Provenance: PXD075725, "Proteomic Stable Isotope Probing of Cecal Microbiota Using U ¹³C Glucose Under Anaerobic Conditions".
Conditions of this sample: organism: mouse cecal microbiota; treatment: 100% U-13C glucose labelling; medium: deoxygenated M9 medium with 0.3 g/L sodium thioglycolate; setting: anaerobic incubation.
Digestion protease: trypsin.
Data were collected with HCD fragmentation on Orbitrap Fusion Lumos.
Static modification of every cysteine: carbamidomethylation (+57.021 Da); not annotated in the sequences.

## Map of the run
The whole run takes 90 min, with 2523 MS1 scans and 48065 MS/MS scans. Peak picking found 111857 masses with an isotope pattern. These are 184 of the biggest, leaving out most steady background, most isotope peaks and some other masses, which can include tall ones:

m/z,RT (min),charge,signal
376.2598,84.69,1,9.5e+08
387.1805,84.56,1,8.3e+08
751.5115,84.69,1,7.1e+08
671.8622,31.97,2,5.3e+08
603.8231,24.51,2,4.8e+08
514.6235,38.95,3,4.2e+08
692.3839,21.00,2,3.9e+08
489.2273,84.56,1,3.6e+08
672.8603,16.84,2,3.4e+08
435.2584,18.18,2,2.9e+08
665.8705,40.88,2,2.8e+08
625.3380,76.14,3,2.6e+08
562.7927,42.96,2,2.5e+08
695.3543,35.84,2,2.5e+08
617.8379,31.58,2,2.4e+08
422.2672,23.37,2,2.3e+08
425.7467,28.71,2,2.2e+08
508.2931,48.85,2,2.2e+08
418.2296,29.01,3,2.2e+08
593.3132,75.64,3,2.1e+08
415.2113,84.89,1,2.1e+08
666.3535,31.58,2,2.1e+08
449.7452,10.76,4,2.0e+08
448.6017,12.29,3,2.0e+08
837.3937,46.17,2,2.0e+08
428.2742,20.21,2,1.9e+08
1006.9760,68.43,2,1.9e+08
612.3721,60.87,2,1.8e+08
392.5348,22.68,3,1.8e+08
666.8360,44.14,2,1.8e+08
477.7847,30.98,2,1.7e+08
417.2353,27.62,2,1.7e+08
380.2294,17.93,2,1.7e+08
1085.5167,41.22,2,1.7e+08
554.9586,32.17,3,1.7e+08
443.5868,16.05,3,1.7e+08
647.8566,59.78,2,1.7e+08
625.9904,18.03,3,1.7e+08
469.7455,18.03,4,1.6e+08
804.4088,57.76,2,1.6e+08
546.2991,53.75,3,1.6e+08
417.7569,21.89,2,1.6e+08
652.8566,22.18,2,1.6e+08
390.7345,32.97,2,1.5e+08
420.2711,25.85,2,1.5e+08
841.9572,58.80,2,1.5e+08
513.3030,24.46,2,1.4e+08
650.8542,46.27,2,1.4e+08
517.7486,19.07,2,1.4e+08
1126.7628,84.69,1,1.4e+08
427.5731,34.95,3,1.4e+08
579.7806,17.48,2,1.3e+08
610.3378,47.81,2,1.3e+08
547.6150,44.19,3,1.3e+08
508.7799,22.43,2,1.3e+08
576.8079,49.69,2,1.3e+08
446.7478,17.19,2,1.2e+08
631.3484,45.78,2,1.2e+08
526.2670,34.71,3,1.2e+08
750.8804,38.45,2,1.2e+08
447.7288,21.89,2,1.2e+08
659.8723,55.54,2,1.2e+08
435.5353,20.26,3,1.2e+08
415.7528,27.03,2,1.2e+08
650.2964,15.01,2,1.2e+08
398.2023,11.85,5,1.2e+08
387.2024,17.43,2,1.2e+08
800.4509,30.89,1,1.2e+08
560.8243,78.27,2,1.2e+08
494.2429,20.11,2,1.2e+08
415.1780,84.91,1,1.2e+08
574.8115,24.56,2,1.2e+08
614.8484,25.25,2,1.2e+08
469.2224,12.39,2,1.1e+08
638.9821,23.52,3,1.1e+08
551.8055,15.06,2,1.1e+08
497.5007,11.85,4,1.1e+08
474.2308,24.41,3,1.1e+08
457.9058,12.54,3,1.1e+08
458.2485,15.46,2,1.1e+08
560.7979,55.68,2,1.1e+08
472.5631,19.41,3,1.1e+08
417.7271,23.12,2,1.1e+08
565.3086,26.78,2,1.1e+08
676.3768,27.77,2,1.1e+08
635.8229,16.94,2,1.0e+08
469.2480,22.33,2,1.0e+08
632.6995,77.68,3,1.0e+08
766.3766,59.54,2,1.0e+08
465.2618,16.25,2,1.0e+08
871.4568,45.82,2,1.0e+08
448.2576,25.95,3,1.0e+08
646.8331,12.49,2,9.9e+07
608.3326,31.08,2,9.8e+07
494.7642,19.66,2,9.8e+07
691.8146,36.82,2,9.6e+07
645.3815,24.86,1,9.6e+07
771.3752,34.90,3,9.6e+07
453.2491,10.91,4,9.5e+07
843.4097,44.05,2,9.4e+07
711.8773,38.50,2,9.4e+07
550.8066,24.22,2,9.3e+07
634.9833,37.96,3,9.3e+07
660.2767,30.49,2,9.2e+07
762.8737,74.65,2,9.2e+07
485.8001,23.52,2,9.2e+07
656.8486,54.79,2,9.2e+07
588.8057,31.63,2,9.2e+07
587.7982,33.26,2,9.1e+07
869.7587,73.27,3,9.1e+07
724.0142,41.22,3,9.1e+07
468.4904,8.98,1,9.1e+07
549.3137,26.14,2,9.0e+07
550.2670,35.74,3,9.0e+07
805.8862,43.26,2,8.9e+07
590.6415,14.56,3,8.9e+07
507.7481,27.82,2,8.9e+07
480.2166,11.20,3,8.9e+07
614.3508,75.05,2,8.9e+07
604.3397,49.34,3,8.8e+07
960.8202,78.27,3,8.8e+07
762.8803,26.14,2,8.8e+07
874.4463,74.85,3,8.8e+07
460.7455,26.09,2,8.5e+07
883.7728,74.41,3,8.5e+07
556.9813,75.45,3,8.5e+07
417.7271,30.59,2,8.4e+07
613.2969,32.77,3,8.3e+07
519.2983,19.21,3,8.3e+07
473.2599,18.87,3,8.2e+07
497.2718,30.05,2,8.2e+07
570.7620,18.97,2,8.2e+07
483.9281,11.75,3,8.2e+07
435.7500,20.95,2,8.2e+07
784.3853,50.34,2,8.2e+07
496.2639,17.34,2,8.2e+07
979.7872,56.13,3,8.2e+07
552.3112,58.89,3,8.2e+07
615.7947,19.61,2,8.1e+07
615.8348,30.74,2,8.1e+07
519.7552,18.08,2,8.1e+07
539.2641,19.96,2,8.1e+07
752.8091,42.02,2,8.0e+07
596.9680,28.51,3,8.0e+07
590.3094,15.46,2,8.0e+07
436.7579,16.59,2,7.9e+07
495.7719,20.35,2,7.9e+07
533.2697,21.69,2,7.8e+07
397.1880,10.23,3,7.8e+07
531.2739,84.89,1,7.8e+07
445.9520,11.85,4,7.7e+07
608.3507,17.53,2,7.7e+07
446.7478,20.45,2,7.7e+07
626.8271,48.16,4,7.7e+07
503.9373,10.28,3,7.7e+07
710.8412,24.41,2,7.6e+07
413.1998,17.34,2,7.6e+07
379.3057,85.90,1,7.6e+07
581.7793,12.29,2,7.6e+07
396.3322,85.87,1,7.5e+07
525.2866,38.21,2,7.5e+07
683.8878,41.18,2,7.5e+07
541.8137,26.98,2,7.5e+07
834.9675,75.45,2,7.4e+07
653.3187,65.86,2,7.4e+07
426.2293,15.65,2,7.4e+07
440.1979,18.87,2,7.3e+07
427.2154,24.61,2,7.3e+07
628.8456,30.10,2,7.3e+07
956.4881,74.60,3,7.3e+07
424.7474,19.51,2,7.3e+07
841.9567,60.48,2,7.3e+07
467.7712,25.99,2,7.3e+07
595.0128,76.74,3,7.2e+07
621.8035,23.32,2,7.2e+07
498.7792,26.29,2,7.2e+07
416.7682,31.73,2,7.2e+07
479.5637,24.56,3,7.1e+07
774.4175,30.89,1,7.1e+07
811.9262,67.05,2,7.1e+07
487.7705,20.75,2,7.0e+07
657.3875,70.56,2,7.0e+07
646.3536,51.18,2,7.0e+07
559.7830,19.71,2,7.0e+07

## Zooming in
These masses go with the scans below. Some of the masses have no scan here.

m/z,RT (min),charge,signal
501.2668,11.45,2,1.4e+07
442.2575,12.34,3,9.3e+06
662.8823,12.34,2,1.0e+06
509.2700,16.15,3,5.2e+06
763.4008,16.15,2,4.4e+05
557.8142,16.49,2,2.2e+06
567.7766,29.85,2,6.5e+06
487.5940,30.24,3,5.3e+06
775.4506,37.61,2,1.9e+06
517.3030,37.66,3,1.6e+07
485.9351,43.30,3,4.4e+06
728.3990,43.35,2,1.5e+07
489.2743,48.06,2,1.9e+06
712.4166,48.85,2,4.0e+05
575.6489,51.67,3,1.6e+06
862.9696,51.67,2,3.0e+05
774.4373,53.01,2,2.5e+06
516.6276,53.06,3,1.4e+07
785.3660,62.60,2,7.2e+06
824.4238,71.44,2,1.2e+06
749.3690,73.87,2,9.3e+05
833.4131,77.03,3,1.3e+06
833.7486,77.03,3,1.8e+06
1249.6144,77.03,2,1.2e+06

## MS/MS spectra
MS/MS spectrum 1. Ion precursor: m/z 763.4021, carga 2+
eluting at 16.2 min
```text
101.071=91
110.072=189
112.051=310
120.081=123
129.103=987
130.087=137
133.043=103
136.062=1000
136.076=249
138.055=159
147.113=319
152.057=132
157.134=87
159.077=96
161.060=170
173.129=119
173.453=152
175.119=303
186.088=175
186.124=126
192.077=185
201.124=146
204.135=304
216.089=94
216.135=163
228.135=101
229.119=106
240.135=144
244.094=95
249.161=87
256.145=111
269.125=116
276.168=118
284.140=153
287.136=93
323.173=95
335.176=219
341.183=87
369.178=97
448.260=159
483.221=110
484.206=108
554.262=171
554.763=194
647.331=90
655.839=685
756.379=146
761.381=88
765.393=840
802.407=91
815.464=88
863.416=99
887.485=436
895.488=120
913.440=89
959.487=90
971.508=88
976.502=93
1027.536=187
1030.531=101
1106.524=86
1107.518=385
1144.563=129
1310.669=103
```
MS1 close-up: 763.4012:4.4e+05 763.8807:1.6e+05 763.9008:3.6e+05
Fragment ions: 147.11 y1 | 204.14 y2 | 335.18 y3 | 448.26 y4 | 1027.54 y10 | 1310.67 y12 | 655.84 y12(2+) | 216.14 b2 | 129.10 y1-H2O | 130.09 y1-NH3 | 186.12 y2-H2O | 647.33 y12-NH3(2+) | 110.07 immonium H
Proposed peptides:
1. SKPWGTNHAVLMGK, fairly high

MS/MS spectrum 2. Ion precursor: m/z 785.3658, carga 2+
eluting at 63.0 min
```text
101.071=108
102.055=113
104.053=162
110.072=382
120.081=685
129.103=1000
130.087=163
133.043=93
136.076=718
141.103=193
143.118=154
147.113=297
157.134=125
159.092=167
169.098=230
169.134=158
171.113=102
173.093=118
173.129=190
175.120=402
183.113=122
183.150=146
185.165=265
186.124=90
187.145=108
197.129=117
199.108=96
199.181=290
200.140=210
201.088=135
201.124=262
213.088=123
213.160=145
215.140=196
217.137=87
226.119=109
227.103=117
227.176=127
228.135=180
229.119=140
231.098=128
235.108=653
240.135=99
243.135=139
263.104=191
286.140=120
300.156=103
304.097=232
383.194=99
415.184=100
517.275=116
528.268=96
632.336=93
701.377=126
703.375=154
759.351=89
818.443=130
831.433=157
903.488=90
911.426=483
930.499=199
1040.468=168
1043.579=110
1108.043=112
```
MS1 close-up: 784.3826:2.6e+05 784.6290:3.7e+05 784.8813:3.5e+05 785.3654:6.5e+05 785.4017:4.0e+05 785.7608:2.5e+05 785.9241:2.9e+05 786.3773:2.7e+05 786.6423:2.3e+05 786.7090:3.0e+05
Fragment ions: 175.12 y1 | 911.43 y7 | 1040.47 y8 | 304.10 b3 | 286.14 int GDL | 102.06 immonium E | 104.05 immonium M | 120.08 immonium F | 136.08 immonium Y
Proposed peptides:
1. MGDLLEPEYFAER, fairly high
Likely co-fragmented peptide: ILDDALVQAAALSDR, charge 2, m/z 785.92; its peaks: 227.18 b2 | 528.27 b5 | 632.34 y6 | 703.38 y7 | 831.43 y8 | 930.50 y9 | 1043.58 y10

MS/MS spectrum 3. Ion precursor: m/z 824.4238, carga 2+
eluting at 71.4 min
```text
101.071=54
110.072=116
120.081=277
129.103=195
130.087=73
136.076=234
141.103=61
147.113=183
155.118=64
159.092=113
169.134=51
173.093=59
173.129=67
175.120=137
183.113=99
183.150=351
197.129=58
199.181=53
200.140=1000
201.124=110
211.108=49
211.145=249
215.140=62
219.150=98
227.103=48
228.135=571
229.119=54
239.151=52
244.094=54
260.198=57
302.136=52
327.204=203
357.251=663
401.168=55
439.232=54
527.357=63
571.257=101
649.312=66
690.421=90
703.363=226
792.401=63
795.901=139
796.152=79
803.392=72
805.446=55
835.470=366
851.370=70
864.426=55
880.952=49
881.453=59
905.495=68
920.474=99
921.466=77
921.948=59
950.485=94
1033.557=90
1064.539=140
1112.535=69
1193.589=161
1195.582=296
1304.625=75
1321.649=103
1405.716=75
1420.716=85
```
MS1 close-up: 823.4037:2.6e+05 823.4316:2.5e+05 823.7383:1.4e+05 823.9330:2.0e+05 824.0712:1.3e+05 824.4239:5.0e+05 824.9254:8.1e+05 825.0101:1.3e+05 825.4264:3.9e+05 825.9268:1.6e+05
Fragment ions: 147.11 y1 | 260.20 y2 | 357.25 y3 | 527.36 y5 | 690.42 y6 | 805.45 y7 | 920.47 y8 | 1033.56 y9 | 1193.59 y10 | 1321.65 y11 | 1420.72 y12 | 228.14 b2 | 327.20 b3 | 129.10 y1-H2O | 130.09 y1-NH3 | 1304.63 y11-NH3 | 211.11 b2-NH3 | 200.14 a2 | 183.15 int IP-CO | 201.12 int LD-CO | 211.15 int IP | 229.12 int LD | 101.07 immonium Q | 136.08 immonium Y
Proposed peptides:
1. NIVQCLDDYGIPLK, high

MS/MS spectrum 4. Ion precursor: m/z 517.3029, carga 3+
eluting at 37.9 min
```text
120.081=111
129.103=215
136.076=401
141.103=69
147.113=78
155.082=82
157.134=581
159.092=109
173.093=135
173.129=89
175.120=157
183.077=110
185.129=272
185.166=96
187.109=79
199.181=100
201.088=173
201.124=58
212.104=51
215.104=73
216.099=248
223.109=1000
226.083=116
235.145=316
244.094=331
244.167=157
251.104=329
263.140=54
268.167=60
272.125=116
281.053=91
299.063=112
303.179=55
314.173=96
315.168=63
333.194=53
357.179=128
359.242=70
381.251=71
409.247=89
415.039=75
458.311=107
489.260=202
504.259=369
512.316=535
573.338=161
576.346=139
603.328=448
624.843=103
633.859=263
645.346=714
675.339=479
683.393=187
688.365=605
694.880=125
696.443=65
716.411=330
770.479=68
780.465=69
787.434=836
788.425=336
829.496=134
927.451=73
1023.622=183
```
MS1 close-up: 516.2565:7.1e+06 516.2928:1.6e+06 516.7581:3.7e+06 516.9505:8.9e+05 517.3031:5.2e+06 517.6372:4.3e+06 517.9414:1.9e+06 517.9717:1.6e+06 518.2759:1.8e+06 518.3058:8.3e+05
Fragment ions: 147.11 y1 | 244.17 y2 | 770.48 y7 | 1023.62 y10 | 512.32 y10(2+) | 576.35 y12(2+) | 633.86 y13(2+) | 683.39 y14(2+) | 185.13 b2 | 129.10 y1-H2O | 157.13 a2
Proposed peptides:
1. ALVDGAPGVVKEGLPK, fairly high

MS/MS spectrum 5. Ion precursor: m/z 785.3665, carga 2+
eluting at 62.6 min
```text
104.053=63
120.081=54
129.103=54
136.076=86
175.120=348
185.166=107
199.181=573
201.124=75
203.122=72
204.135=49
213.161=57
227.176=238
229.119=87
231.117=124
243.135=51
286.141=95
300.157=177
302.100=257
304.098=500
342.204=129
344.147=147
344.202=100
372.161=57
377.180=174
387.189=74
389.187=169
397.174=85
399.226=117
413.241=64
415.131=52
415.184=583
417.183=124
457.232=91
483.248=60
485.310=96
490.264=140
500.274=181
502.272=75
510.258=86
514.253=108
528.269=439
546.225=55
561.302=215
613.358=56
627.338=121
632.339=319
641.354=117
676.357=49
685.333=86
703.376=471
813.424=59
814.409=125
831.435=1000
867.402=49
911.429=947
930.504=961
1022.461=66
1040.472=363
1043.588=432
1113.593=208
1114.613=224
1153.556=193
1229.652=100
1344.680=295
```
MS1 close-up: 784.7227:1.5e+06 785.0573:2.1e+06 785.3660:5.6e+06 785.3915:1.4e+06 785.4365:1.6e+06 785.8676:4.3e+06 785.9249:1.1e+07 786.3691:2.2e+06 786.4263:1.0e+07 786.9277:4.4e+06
The same precursor as scan 2 and at about the same time. Shared peaks include that scan's b3, y1, y7 and y8.
Fragment ions: 175.12 y1 | 685.33 y5 | 911.43 y7 | 1040.47 y8 | 1153.56 y9 | 304.10 b3 | 417.18 b4 | 1022.46 y8-H2O | 867.40 b8-H2O | 389.19 a4 | 286.14 int GDL | 399.23 int GDLL | 104.05 immonium M | 120.08 immonium F | 136.08 immonium Y
Proposed peptides:
1. MGDLLEPEYFAER, high
Likely co-fragmented peptide: ILDDALVQAAALSDR, charge 2, m/z 785.92; its peaks: 227.18 b2 | 342.20 b3 | 377.18 y3 | 457.23 b4 | 490.26 y4 | 528.27 b5 | 561.30 y5 | 632.34 y6 | 641.35 b6 | 703.38 y7 | 831.44 y8 | 930.50 y9 | 1043.59 y10 | 1229.65 y12 | 1344.68 y13

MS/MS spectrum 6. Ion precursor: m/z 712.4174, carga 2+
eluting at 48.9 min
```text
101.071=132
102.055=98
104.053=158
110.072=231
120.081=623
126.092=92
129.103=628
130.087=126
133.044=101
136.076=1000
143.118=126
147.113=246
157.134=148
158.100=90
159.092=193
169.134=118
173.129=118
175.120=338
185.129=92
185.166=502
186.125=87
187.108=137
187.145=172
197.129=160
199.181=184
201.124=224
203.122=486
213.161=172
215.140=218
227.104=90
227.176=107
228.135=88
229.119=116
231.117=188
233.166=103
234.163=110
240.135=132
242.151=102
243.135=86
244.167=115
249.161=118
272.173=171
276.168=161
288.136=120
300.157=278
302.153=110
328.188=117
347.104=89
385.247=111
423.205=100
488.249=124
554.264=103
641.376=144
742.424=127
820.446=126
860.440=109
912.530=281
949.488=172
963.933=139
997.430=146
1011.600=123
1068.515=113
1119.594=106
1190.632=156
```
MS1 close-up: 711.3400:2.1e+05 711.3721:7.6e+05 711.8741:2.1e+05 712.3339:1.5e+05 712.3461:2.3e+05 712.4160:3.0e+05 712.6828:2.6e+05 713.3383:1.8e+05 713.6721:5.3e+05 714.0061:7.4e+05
Fragment ions: 175.12 y1 | 641.38 y6 | 742.42 y7 | 912.53 y9 | 1011.60 y10 | 185.13 b2 | 300.16 b3 | 157.13 a2 | 101.07 immonium Q
Proposed peptides:
1. IADIVGLTPVAAQR, fairly high

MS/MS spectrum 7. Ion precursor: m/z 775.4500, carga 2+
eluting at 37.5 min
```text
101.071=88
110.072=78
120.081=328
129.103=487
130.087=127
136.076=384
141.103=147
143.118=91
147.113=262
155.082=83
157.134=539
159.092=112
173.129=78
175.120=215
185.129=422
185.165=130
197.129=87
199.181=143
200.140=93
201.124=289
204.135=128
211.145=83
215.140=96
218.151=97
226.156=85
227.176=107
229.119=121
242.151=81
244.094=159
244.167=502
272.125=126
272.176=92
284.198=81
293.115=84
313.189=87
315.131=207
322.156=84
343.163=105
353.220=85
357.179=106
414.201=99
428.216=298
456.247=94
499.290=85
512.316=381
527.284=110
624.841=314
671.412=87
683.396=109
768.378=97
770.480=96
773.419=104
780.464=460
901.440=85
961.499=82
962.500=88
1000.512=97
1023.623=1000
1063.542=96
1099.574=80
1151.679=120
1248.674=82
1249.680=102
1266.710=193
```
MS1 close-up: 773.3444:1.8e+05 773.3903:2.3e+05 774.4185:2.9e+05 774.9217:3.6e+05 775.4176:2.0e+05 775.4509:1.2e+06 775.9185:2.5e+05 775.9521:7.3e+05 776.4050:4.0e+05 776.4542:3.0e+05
The same neutral mass as scan 4, in a different charge state and at about the same time. Shared peaks include scan 4's b2, y1, y2, y7, y10, y10(2+) and y14(2+).
Fragment ions: 147.11 y1 | 244.17 y2 | 671.41 y6 | 770.48 y7 | 1023.62 y10 | 512.32 y10(2+) | 1151.68 y12 | 1266.71 y13 | 683.40 y14(2+) | 185.13 b2 | 284.20 b3 | 456.25 b5 | 527.28 b6 | 129.10 y1-H2O | 130.09 y1-NH3 | 226.16 y2-H2O | 1249.68 y13-NH3 | 157.13 a2 | 499.29 a6 | 155.08 int PG | 211.15 int LP | 244.09 int DGA | 272.13 int VDG | 343.16 int VDGA | 353.22 int PGVV
Proposed peptides:
1. ALVDGAPGVVKEGLPK, high

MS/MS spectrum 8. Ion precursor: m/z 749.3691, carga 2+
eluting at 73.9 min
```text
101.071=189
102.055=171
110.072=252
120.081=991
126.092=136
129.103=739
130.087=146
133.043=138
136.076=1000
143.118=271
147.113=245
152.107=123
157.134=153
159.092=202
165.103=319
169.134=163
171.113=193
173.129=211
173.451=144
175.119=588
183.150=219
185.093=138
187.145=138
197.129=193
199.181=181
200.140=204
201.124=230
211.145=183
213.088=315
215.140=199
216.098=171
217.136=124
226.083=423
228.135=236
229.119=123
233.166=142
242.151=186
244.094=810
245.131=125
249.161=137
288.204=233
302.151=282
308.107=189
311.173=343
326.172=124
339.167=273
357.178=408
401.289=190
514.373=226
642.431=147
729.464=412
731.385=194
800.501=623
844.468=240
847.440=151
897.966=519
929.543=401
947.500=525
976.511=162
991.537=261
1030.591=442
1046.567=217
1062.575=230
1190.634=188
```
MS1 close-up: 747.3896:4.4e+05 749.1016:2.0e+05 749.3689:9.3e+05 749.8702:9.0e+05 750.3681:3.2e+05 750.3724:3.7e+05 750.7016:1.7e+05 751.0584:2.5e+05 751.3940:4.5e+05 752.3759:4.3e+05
Fragment ions: 175.12 y1 | 731.39 y5 | 844.47 y6 | 991.54 y7 | 1062.58 y8 | 1190.63 y9 | 308.11 b2 | 101.07 immonium Q | 102.06 immonium E | 120.08 immonium F | 133.04 immonium C(cam) | 159.09 immonium W
Proposed peptides:
1. FCQAFIQELWR, high

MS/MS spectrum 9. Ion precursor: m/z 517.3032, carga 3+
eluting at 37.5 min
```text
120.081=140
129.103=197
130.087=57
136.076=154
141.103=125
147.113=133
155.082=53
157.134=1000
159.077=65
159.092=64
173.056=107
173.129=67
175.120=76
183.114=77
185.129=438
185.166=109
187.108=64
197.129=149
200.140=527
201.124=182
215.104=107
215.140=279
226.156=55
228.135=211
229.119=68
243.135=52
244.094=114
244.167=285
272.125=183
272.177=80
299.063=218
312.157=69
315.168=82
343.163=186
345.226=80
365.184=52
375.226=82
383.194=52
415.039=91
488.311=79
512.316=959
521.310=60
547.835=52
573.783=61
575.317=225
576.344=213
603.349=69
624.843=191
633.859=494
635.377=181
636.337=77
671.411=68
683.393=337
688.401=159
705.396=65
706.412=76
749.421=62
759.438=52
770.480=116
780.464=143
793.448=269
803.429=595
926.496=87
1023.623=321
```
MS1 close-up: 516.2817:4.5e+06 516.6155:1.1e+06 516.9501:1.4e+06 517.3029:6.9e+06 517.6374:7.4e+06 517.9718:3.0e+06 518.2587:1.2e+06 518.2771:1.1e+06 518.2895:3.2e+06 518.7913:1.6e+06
The same precursor as scan 4 and at about the same time. Shared peaks include scan 4's y1, y2, y7, y10, y10(2+), y12(2+), y13(2+) and y14(2+).
Fragment ions: 147.11 y1 | 244.17 y2 | 671.41 y6 | 770.48 y7 | 1023.62 y10 | 512.32 y10(2+) | 547.84 y11(2+) | 576.34 y12(2+) | 633.86 y13(2+) | 683.39 y14(2+) | 185.13 b2 | 129.10 y1-H2O | 130.09 y1-NH3 | 226.16 y2-H2O | 157.13 a2 | 155.08 int PG | 173.06 int DG | 187.11 int VD-CO | 215.10 int VD | 244.09 int DGA | 272.13 int VDG | 315.17 int KEG | 343.16 int VDGA
Proposed peptides:
1. ALVDGAPGVVKEGLPK, high

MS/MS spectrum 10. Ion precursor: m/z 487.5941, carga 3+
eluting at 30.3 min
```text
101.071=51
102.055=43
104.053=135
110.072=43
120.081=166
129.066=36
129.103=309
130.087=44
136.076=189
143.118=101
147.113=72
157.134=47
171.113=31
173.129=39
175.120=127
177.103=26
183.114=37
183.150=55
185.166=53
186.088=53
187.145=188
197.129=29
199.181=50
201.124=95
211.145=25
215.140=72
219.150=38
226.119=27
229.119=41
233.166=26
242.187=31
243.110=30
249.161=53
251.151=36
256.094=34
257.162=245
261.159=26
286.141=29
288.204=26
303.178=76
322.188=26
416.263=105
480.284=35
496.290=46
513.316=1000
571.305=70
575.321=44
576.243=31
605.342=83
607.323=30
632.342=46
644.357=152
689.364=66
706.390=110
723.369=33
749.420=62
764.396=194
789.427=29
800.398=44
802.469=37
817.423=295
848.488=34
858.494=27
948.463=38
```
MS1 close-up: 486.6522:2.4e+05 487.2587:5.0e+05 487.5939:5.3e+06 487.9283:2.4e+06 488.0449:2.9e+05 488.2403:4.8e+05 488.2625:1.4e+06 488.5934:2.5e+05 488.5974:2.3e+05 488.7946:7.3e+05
Fragment ions: 175.12 y1 | 303.18 y2 | 416.26 y3 | 513.32 y4 | 257.16 y4(2+) | 644.36 y5 | 242.19 b2 | 575.32 b5 | 632.34 b6 | 689.36 b7 | 817.42 b8 | 948.46 b9 | 496.29 y4-NH3 | 800.40 b8-NH3 | 789.43 a8 | 143.12 int IG-CO | 171.11 int IG | 183.15 int PL-CO | 186.09 int GQ | 211.15 int PL | 243.11 int GGQ | 101.07 immonium Q | 102.06 immonium E | 104.05 immonium M | 120.08 immonium F
Proposed peptides:
1. KIGFEGGQMPLQR, fairly high

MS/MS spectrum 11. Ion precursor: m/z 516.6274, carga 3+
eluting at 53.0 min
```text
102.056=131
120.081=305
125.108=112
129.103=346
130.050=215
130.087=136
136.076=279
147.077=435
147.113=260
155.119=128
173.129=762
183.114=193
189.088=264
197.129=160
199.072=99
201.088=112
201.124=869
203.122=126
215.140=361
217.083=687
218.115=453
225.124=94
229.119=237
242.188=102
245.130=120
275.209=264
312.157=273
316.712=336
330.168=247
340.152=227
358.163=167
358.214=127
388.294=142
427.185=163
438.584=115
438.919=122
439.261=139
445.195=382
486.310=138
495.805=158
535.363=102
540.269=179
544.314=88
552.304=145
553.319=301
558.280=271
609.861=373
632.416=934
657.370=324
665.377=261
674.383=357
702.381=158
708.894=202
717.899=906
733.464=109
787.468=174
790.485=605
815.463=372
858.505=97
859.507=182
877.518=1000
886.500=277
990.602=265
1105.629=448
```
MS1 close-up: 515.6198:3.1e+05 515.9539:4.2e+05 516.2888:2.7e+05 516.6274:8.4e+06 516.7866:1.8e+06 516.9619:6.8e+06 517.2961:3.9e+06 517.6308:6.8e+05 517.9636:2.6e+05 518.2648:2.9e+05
Fragment ions: 147.11 y1 | 275.21 y2 | 388.29 y3 | 535.36 y4 | 632.42 y5 | 316.71 y5(2+) | 733.46 y6 | 790.49 y7 | 877.52 y8 | 439.26 y8(2+) | 990.60 y9 | 495.81 y9(2+) | 1105.63 y10 | 553.32 y10(2+) | 609.86 y11(2+) | 674.38 y12(2+) | 717.90 y13(2+) | 201.12 b2 | 330.17 b3 | 558.28 b5 | 129.10 y1-H2O | 130.09 y1-NH3 | 859.51 y8-H2O | 544.31 y10-H2O(2+) | 665.38 y12-H2O(2+) | 708.89 y13-H2O(2+) | 183.11 b2-H2O | 312.16 b3-H2O | 540.27 b5-H2O | 173.13 a2 | 189.09 int SE-CO | 199.07 int SE-H2O | 217.08 int SE | 229.12 int ID | 242.19 int LK | 245.13 int PF | 340.15 int EID-H2O | 358.16 int EID | 358.21 int PFL | 445.20 int SEID | 486.31 int PFLK | 102.06 immonium E | 120.08 immonium F
Proposed peptides:
1. LSEIDLSGTPFLKK, high

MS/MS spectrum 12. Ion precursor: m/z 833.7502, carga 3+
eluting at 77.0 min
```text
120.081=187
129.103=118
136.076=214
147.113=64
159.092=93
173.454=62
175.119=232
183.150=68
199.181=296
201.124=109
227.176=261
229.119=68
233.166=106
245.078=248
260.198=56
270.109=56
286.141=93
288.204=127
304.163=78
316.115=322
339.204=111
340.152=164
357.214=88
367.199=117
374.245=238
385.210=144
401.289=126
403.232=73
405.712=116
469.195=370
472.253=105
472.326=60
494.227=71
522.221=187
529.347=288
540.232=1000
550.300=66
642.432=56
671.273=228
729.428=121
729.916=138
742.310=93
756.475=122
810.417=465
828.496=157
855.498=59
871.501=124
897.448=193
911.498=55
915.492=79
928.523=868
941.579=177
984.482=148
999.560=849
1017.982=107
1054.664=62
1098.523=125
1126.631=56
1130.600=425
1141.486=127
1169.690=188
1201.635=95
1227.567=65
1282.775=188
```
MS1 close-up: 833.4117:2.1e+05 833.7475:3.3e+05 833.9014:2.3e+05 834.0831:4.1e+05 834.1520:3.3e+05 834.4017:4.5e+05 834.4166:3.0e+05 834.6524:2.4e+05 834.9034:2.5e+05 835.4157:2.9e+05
Fragment ions: 175.12 y1 | 304.16 y2 | 403.23 y3 | 550.30 y4 | 810.42 y6 | 405.71 y6(2+) | 897.45 y7 | 984.48 y8 | 1098.52 y9 | 1227.57 y10 | 227.18 b2 | 374.25 b3 | 855.50 b8 | 199.18 a2 | 270.11 int GPD | 120.08 immonium F | 136.08 immonium Y | 159.09 immonium W
Proposed peptides:
1. LIFIGPDVWTEENSSPYFVER at M+1, high

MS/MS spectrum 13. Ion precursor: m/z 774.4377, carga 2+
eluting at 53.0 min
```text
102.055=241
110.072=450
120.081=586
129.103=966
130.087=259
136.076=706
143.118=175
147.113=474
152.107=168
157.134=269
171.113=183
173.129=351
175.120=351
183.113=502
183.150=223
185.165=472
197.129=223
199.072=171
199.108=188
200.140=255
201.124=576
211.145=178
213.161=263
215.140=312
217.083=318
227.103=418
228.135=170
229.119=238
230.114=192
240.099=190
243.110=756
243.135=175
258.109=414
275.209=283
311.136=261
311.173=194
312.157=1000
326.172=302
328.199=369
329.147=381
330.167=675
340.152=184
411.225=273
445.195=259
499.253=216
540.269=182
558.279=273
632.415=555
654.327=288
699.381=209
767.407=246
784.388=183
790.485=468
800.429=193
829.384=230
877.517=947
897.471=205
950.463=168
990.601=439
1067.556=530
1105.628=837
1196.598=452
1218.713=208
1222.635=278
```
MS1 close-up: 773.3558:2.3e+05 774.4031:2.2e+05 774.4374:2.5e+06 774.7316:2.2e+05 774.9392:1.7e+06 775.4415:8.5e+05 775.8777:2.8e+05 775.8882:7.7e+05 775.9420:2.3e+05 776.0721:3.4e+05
Same neutral mass as scan 11, at another charge and at about the same time. Shared peaks include that scan's b5, y1, y2, y5, y7, y8, y9 and y10.
Fragment ions: 147.11 y1 | 275.21 y2 | 632.42 y5 | 790.49 y7 | 877.52 y8 | 990.60 y9 | 1105.63 y10 | 1218.71 y11 | 201.12 b2 | 330.17 b3 | 558.28 b5 | 129.10 y1-H2O | 130.09 y1-NH3 | 183.11 b2-H2O | 312.16 b3-H2O | 540.27 b5-H2O | 173.13 a2 | 445.20 int SEID | 102.06 immonium E | 120.08 immonium F
Proposed peptides:
1. LSEIDLSGTPFLKK, high

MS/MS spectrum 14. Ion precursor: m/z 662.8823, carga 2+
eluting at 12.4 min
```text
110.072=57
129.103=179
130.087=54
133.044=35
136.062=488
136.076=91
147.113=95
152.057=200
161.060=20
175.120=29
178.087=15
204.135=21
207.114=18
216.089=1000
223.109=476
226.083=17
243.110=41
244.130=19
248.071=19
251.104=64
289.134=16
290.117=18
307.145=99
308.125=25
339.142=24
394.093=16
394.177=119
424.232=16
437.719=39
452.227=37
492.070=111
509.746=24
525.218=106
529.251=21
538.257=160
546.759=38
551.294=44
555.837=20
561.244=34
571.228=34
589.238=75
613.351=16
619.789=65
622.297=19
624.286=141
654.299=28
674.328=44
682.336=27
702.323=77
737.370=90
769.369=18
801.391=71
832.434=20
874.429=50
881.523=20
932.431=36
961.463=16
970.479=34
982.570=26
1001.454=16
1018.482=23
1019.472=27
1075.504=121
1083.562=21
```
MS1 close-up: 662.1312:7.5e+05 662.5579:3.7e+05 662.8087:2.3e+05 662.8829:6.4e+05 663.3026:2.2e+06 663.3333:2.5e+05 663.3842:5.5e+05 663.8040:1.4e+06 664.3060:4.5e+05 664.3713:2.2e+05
Fragment ions: 147.11 y1 | 204.14 y2 | 881.52 y9 | 982.57 y10 | 555.84 y11(2+) | 613.35 y12(2+) | 129.10 y1-H2O | 130.09 y1-NH3 | 110.07 immonium H
Proposed peptides:
1. VDKTGIVHASIGK, fairly high
Likely co-fragmented peptide: SYGGSHIVMSCK, charge 2, m/z 663.30; its peaks: 251.10 b2 | 307.15 y2 | 308.13 b3 | 394.18 y3 | 525.22 y4 | 589.24 b6 | 624.29 y5 | 702.32 b7 | 737.37 y6 | 801.39 b8 | 874.43 y7 | 932.43 b9 | 961.46 y8 | 1018.48 y9 | 1019.47 b10 | 1075.50 y10

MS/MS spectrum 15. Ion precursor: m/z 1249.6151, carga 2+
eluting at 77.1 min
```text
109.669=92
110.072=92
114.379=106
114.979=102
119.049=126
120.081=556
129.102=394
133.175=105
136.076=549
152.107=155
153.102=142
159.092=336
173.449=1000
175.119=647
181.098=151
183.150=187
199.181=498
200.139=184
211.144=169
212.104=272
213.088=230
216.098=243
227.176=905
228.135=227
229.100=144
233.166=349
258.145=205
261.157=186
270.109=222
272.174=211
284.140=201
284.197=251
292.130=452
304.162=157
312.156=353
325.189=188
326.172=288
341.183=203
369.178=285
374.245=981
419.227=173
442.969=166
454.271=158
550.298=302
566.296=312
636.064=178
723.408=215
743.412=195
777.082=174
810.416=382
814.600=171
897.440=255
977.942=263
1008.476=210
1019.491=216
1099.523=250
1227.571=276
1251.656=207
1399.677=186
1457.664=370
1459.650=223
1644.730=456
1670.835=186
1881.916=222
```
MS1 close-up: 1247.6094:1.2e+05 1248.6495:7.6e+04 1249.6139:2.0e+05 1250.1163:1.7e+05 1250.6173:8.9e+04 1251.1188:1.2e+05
Fragment ions: 175.12 y1 | 304.16 y2 | 550.30 y4 | 810.42 y6 | 897.44 y7 | 1227.57 y10 | 1457.66 y12 | 977.94 y16(2+) | 227.18 b2 | 374.25 b3 | 199.18 a2 | 270.11 int GPD | 312.16 int PDV | 369.18 int GPDV | 120.08 immonium F | 136.08 immonium Y | 159.09 immonium W
Proposed peptides:
1. LIFIGPDVWTEENSSPYFVER, high

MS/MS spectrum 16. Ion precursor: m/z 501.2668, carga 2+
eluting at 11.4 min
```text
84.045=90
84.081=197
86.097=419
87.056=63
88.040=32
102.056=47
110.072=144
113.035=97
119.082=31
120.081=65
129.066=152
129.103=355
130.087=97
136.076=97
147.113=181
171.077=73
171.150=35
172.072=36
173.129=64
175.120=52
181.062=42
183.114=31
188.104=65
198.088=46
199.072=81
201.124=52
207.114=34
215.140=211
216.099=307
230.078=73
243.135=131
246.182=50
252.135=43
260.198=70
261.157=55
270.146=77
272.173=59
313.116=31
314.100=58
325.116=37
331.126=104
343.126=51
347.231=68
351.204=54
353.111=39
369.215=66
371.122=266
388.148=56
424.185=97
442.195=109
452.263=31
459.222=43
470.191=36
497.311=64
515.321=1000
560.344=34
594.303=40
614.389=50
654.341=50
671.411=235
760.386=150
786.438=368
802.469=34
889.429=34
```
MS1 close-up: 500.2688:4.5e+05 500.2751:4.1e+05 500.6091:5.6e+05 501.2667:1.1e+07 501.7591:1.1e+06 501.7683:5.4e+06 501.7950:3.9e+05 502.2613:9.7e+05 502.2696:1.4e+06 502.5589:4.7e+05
Fragment ions: 147.11 y1 | 246.18 y2 | 347.23 y3 | 515.32 y5 | 614.39 y6 | 671.41 y7 | 786.44 y8 | 216.10 b2 | 331.13 b3 | 388.15 b4 | 129.10 y1-H2O | 130.09 y1-NH3 | 497.31 y5-H2O | 198.09 b2-H2O | 199.07 b2-NH3 | 313.12 b3-H2O | 314.10 b3-NH3 | 371.12 b4-NH3 | 470.19 b5-NH3 | 188.10 a2 | 173.13 int TV-CO | 183.11 int TV-H2O | 201.12 int TV | 230.08 int ND | 252.14 int PAT-H2O | 270.15 int PAT | 369.22 int VPAT | 84.08 immonium K-NH3 | 87.06 immonium N | 88.04 immonium D
Proposed peptides:
1. TNDGVPATVK, high

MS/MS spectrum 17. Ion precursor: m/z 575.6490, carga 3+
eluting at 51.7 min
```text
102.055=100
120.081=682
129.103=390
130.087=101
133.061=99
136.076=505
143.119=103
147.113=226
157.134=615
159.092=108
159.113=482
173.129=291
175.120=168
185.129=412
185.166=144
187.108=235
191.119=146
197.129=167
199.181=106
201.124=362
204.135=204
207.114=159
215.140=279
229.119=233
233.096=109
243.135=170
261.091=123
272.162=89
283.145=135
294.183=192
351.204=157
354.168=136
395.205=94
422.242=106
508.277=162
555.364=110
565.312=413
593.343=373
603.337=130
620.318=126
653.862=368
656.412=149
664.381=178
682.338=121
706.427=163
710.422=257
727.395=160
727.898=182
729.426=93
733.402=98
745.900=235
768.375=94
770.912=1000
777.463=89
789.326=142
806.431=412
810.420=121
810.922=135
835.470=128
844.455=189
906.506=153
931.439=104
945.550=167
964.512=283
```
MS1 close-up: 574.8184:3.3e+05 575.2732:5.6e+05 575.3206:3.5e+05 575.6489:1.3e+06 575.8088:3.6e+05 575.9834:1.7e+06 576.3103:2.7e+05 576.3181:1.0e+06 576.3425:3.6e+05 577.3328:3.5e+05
Fragment ions: 147.11 y1 | 204.14 y2 | 351.20 y3 | 422.24 y4 | 603.34 y11(2+) | 653.86 y12(2+) | 727.40 y13(2+) | 770.91 y14(2+) | 806.43 y15(2+) | 185.13 b2 | 272.16 b3 | 129.10 y1-H2O | 130.09 y1-NH3 | 187.11 y2-NH3 | 157.13 a2 | 102.06 immonium E | 120.08 immonium F | 727.90 y13(2+) iso1
Proposed peptides:
1. LASFTTGRENILAFGK, high
Likely co-fragmented peptide: ELELVGIGYR, charge 2, m/z 574.82; its peaks: 175.12 y1 | 243.14 b2 | 395.21 y3 | 565.31 y5 | 664.38 y6 | 777.46 y7 | 906.51 y8

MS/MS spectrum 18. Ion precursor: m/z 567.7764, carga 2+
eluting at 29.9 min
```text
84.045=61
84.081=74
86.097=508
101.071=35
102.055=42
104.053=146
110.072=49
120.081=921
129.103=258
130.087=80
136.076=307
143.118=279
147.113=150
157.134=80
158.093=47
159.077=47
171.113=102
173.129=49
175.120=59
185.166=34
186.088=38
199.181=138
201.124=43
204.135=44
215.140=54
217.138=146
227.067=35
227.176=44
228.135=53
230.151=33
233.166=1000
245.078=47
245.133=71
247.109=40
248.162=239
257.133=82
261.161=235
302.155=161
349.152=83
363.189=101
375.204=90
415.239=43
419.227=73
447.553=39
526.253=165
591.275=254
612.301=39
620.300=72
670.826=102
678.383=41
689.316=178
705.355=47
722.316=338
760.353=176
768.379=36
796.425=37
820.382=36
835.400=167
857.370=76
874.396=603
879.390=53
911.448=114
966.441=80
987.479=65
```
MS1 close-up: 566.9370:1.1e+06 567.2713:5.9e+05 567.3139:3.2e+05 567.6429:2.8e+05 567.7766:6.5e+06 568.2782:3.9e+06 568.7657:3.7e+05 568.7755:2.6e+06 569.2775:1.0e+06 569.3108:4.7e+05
Fragment ions: 147.11 y1 | 363.19 y3 | 526.25 y4 | 689.32 y5 | 760.35 y6 | 874.40 y7 | 987.48 y8 | 261.16 b2 | 375.20 b3 | 129.10 y1-H2O | 130.09 y1-NH3 | 857.37 y7-NH3 | 233.17 a2 | 158.09 int NA-CO | 186.09 int NA | 228.14 int LN | 349.15 int NAY | 84.05 immonium E-H2O | 84.08 immonium K-NH3 | 86.10 immonium L/I | 102.06 immonium E | 120.08 immonium F | 136.08 immonium Y
Proposed peptides:
1. FLNAYYESK, high

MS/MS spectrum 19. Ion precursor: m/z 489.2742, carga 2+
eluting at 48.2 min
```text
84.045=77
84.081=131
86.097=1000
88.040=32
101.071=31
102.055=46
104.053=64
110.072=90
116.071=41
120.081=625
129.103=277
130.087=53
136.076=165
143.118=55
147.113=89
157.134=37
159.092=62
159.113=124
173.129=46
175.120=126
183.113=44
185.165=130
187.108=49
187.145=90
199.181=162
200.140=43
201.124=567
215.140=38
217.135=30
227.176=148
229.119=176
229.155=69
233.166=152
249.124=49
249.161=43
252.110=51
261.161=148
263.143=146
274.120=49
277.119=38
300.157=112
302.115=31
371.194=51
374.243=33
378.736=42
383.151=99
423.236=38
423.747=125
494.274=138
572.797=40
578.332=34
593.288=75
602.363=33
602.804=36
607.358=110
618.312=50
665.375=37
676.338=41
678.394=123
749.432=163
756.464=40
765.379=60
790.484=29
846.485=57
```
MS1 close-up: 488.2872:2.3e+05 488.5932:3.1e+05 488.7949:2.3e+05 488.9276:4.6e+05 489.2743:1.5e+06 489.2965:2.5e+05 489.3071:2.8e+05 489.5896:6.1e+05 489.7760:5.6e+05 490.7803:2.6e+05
Fragment ions: 175.12 y1 | 423.24 y3 | 494.27 y4 | 607.36 y5 | 678.39 y6 | 749.43 y7 | 229.12 b2 | 300.16 b3 | 371.19 b4 | 88.04 a1 | 201.12 a2 | 249.12 int FT | 86.10 immonium L/I | 120.08 immonium F
Proposed peptides:
1. DLAAIAFTR, high

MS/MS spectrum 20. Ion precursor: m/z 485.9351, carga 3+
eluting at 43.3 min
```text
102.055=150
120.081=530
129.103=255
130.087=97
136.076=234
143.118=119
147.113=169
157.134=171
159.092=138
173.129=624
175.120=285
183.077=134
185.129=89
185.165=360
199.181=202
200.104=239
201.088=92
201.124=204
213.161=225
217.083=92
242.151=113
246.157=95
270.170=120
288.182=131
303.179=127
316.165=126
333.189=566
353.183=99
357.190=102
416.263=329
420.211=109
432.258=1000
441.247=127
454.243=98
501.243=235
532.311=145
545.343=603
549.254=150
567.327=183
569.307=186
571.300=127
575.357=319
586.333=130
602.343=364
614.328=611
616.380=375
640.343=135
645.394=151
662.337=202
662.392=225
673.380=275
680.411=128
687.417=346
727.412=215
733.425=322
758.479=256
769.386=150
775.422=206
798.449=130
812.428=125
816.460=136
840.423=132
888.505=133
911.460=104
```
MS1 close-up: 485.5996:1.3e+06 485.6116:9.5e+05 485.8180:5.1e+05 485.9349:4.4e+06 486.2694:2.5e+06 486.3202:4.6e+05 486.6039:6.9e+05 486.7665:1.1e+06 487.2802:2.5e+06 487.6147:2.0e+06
Fragment ions: 175.12 y1 | 246.16 y2 | 333.19 y3 | 432.26 y4 | 545.34 y5 | 616.38 y6 | 687.42 y7 | 816.46 y8 | 200.10 b2 | 441.25 b4 | 569.31 b5 | 640.34 b6 | 769.39 b7 | 840.42 b8 | 911.46 b9 | 316.17 y3-NH3 | 798.45 y8-H2O | 183.08 b2-NH3 | 812.43 a8 | 102.06 immonium E
Proposed peptides:
1. AQLQQAEAALVSAR, high
Likely co-fragmented peptide: NKNPLIILESADK, charge 3, m/z 485.61; its peaks: 147.11 y1 | 357.19 b3 | 420.21 y4 | 454.24 b4 | 549.25 y5 | 567.33 b5 | 662.34 y6 | 680.41 b6 | 775.42 y7 | 888.51 y8

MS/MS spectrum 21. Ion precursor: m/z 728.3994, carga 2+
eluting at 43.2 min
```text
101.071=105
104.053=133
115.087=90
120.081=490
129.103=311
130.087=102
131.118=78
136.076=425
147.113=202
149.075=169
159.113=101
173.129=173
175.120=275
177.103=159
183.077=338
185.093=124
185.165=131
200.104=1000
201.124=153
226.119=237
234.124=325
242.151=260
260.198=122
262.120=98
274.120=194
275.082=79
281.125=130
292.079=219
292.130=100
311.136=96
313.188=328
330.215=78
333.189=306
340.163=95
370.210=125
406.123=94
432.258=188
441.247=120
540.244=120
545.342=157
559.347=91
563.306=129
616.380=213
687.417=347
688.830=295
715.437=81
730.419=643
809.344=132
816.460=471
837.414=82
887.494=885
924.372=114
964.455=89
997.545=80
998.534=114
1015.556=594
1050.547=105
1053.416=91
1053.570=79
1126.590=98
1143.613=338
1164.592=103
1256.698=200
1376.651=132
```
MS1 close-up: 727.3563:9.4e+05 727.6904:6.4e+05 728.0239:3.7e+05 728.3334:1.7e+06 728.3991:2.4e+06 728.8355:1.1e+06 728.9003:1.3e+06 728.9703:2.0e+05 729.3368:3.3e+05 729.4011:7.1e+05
The same neutral mass as scan 20, in a different charge state and at about the same time. Recurring here: scan 20's b4, y1, y3, y4, y5, y6, y7 and y8.
Fragment ions: 175.12 y1 | 333.19 y3 | 432.26 y4 | 545.34 y5 | 616.38 y6 | 687.42 y7 | 816.46 y8 | 887.49 y9 | 1015.56 y10 | 1143.61 y11 | 1256.70 y12 | 200.10 b2 | 313.19 b3 | 441.25 b4 | 997.55 y10-H2O | 998.53 y10-NH3 | 1126.59 y11-NH3 | 563.31 y11-H2O(2+) | 183.08 b2-NH3 | 242.15 int QL | 370.21 int QLQ | 101.07 immonium Q
Proposed peptides:
1. AQLQQAEAALVSAR, high
Likely co-fragmented peptide: MCNYGDGVAEVLK, charge 2, m/z 728.33; its peaks: 147.11 y1 | 260.20 y2 | 292.08 b2 | 406.12 b3 | 559.35 y5 | 715.44 y7 | 1050.55 y10 | 1164.59 y11

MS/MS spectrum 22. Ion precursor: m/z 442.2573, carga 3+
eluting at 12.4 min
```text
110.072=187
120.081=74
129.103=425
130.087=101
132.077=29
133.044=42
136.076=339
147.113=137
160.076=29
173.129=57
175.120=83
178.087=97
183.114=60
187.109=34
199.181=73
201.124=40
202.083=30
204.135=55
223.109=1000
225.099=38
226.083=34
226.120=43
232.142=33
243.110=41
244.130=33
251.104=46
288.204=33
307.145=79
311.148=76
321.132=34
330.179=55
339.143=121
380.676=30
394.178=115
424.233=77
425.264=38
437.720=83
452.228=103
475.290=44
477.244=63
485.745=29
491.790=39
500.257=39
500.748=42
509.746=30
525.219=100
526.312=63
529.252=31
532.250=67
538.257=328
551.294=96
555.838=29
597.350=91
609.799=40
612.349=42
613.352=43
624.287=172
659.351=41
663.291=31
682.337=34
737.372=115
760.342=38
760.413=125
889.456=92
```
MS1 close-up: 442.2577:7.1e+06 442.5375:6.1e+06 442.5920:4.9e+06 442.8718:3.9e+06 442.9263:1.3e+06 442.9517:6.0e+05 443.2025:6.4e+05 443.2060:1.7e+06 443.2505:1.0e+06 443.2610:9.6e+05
Same neutral mass as scan 14, in a different charge state and at about the same time. Recurring here: scan 14's y1, y2, y11(2+) and y12(2+).
Fragment ions: 147.11 y1 | 204.14 y2 | 475.29 y5 | 612.35 y6 | 491.79 y10(2+) | 555.84 y11(2+) | 613.35 y12(2+) | 129.10 y1-H2O | 130.09 y1-NH3 | 187.11 a2 | 110.07 immonium H
Proposed peptides:
1. VDKTGIVHASIGK, fairly high

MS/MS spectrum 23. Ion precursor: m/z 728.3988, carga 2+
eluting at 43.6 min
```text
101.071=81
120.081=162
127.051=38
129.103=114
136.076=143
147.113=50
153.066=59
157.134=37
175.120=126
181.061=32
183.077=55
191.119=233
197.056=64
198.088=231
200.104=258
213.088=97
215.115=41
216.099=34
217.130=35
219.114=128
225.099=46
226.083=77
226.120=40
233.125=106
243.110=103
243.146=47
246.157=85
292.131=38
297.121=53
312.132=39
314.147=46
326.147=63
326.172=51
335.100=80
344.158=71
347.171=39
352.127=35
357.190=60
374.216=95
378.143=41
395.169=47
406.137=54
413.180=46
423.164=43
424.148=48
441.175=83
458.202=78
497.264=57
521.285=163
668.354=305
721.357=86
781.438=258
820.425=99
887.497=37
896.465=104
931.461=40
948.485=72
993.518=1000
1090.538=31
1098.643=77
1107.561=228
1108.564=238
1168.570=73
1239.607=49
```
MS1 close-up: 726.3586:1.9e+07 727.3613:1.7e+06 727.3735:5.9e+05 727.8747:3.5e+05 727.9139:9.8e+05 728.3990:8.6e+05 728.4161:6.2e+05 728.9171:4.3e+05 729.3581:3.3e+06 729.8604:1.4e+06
Same neutral mass as scan 20, in a different charge state and at about the same time. Recurring here: scan 20's b2, y1 and y2.
Fragment ions: 175.12 y1 | 246.16 y2 | 887.50 y9 | 200.10 b2 | 183.08 b2-NH3 | 101.07 immonium Q
Proposed peptides:
1. AQLQQAEAALVSAR, fairly high

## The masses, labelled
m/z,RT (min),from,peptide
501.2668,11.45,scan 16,TNDGVPATVK
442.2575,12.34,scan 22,VDKTGIVHASIGK
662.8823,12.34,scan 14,VDKTGIVHASIGK
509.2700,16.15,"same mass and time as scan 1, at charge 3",SKPWGTNHAVLMGK
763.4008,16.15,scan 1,SKPWGTNHAVLMGK
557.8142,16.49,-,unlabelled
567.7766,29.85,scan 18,FLNAYYESK
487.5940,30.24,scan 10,KIGFEGGQMPLQR
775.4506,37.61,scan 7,ALVDGAPGVVKEGLPK
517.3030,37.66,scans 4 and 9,ALVDGAPGVVKEGLPK
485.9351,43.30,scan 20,AQLQQAEAALVSAR
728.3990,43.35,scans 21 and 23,AQLQQAEAALVSAR
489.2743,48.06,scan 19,DLAAIAFTR
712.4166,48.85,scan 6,IADIVGLTPVAAQR
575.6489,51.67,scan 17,LASFTTGRENILAFGK
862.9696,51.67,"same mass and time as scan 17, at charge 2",LASFTTGRENILAFGK
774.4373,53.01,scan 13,LSEIDLSGTPFLKK
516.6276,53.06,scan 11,LSEIDLSGTPFLKK
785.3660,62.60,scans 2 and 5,MGDLLEPEYFAER
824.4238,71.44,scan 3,NIVQCLDDYGIPLK
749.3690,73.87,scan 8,FCQAFIQELWR
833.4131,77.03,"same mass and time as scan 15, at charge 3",LIFIGPDVWTEENSSPYFVER
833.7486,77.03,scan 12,LIFIGPDVWTEENSSPYFVER at M+1
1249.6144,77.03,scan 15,LIFIGPDVWTEENSSPYFVER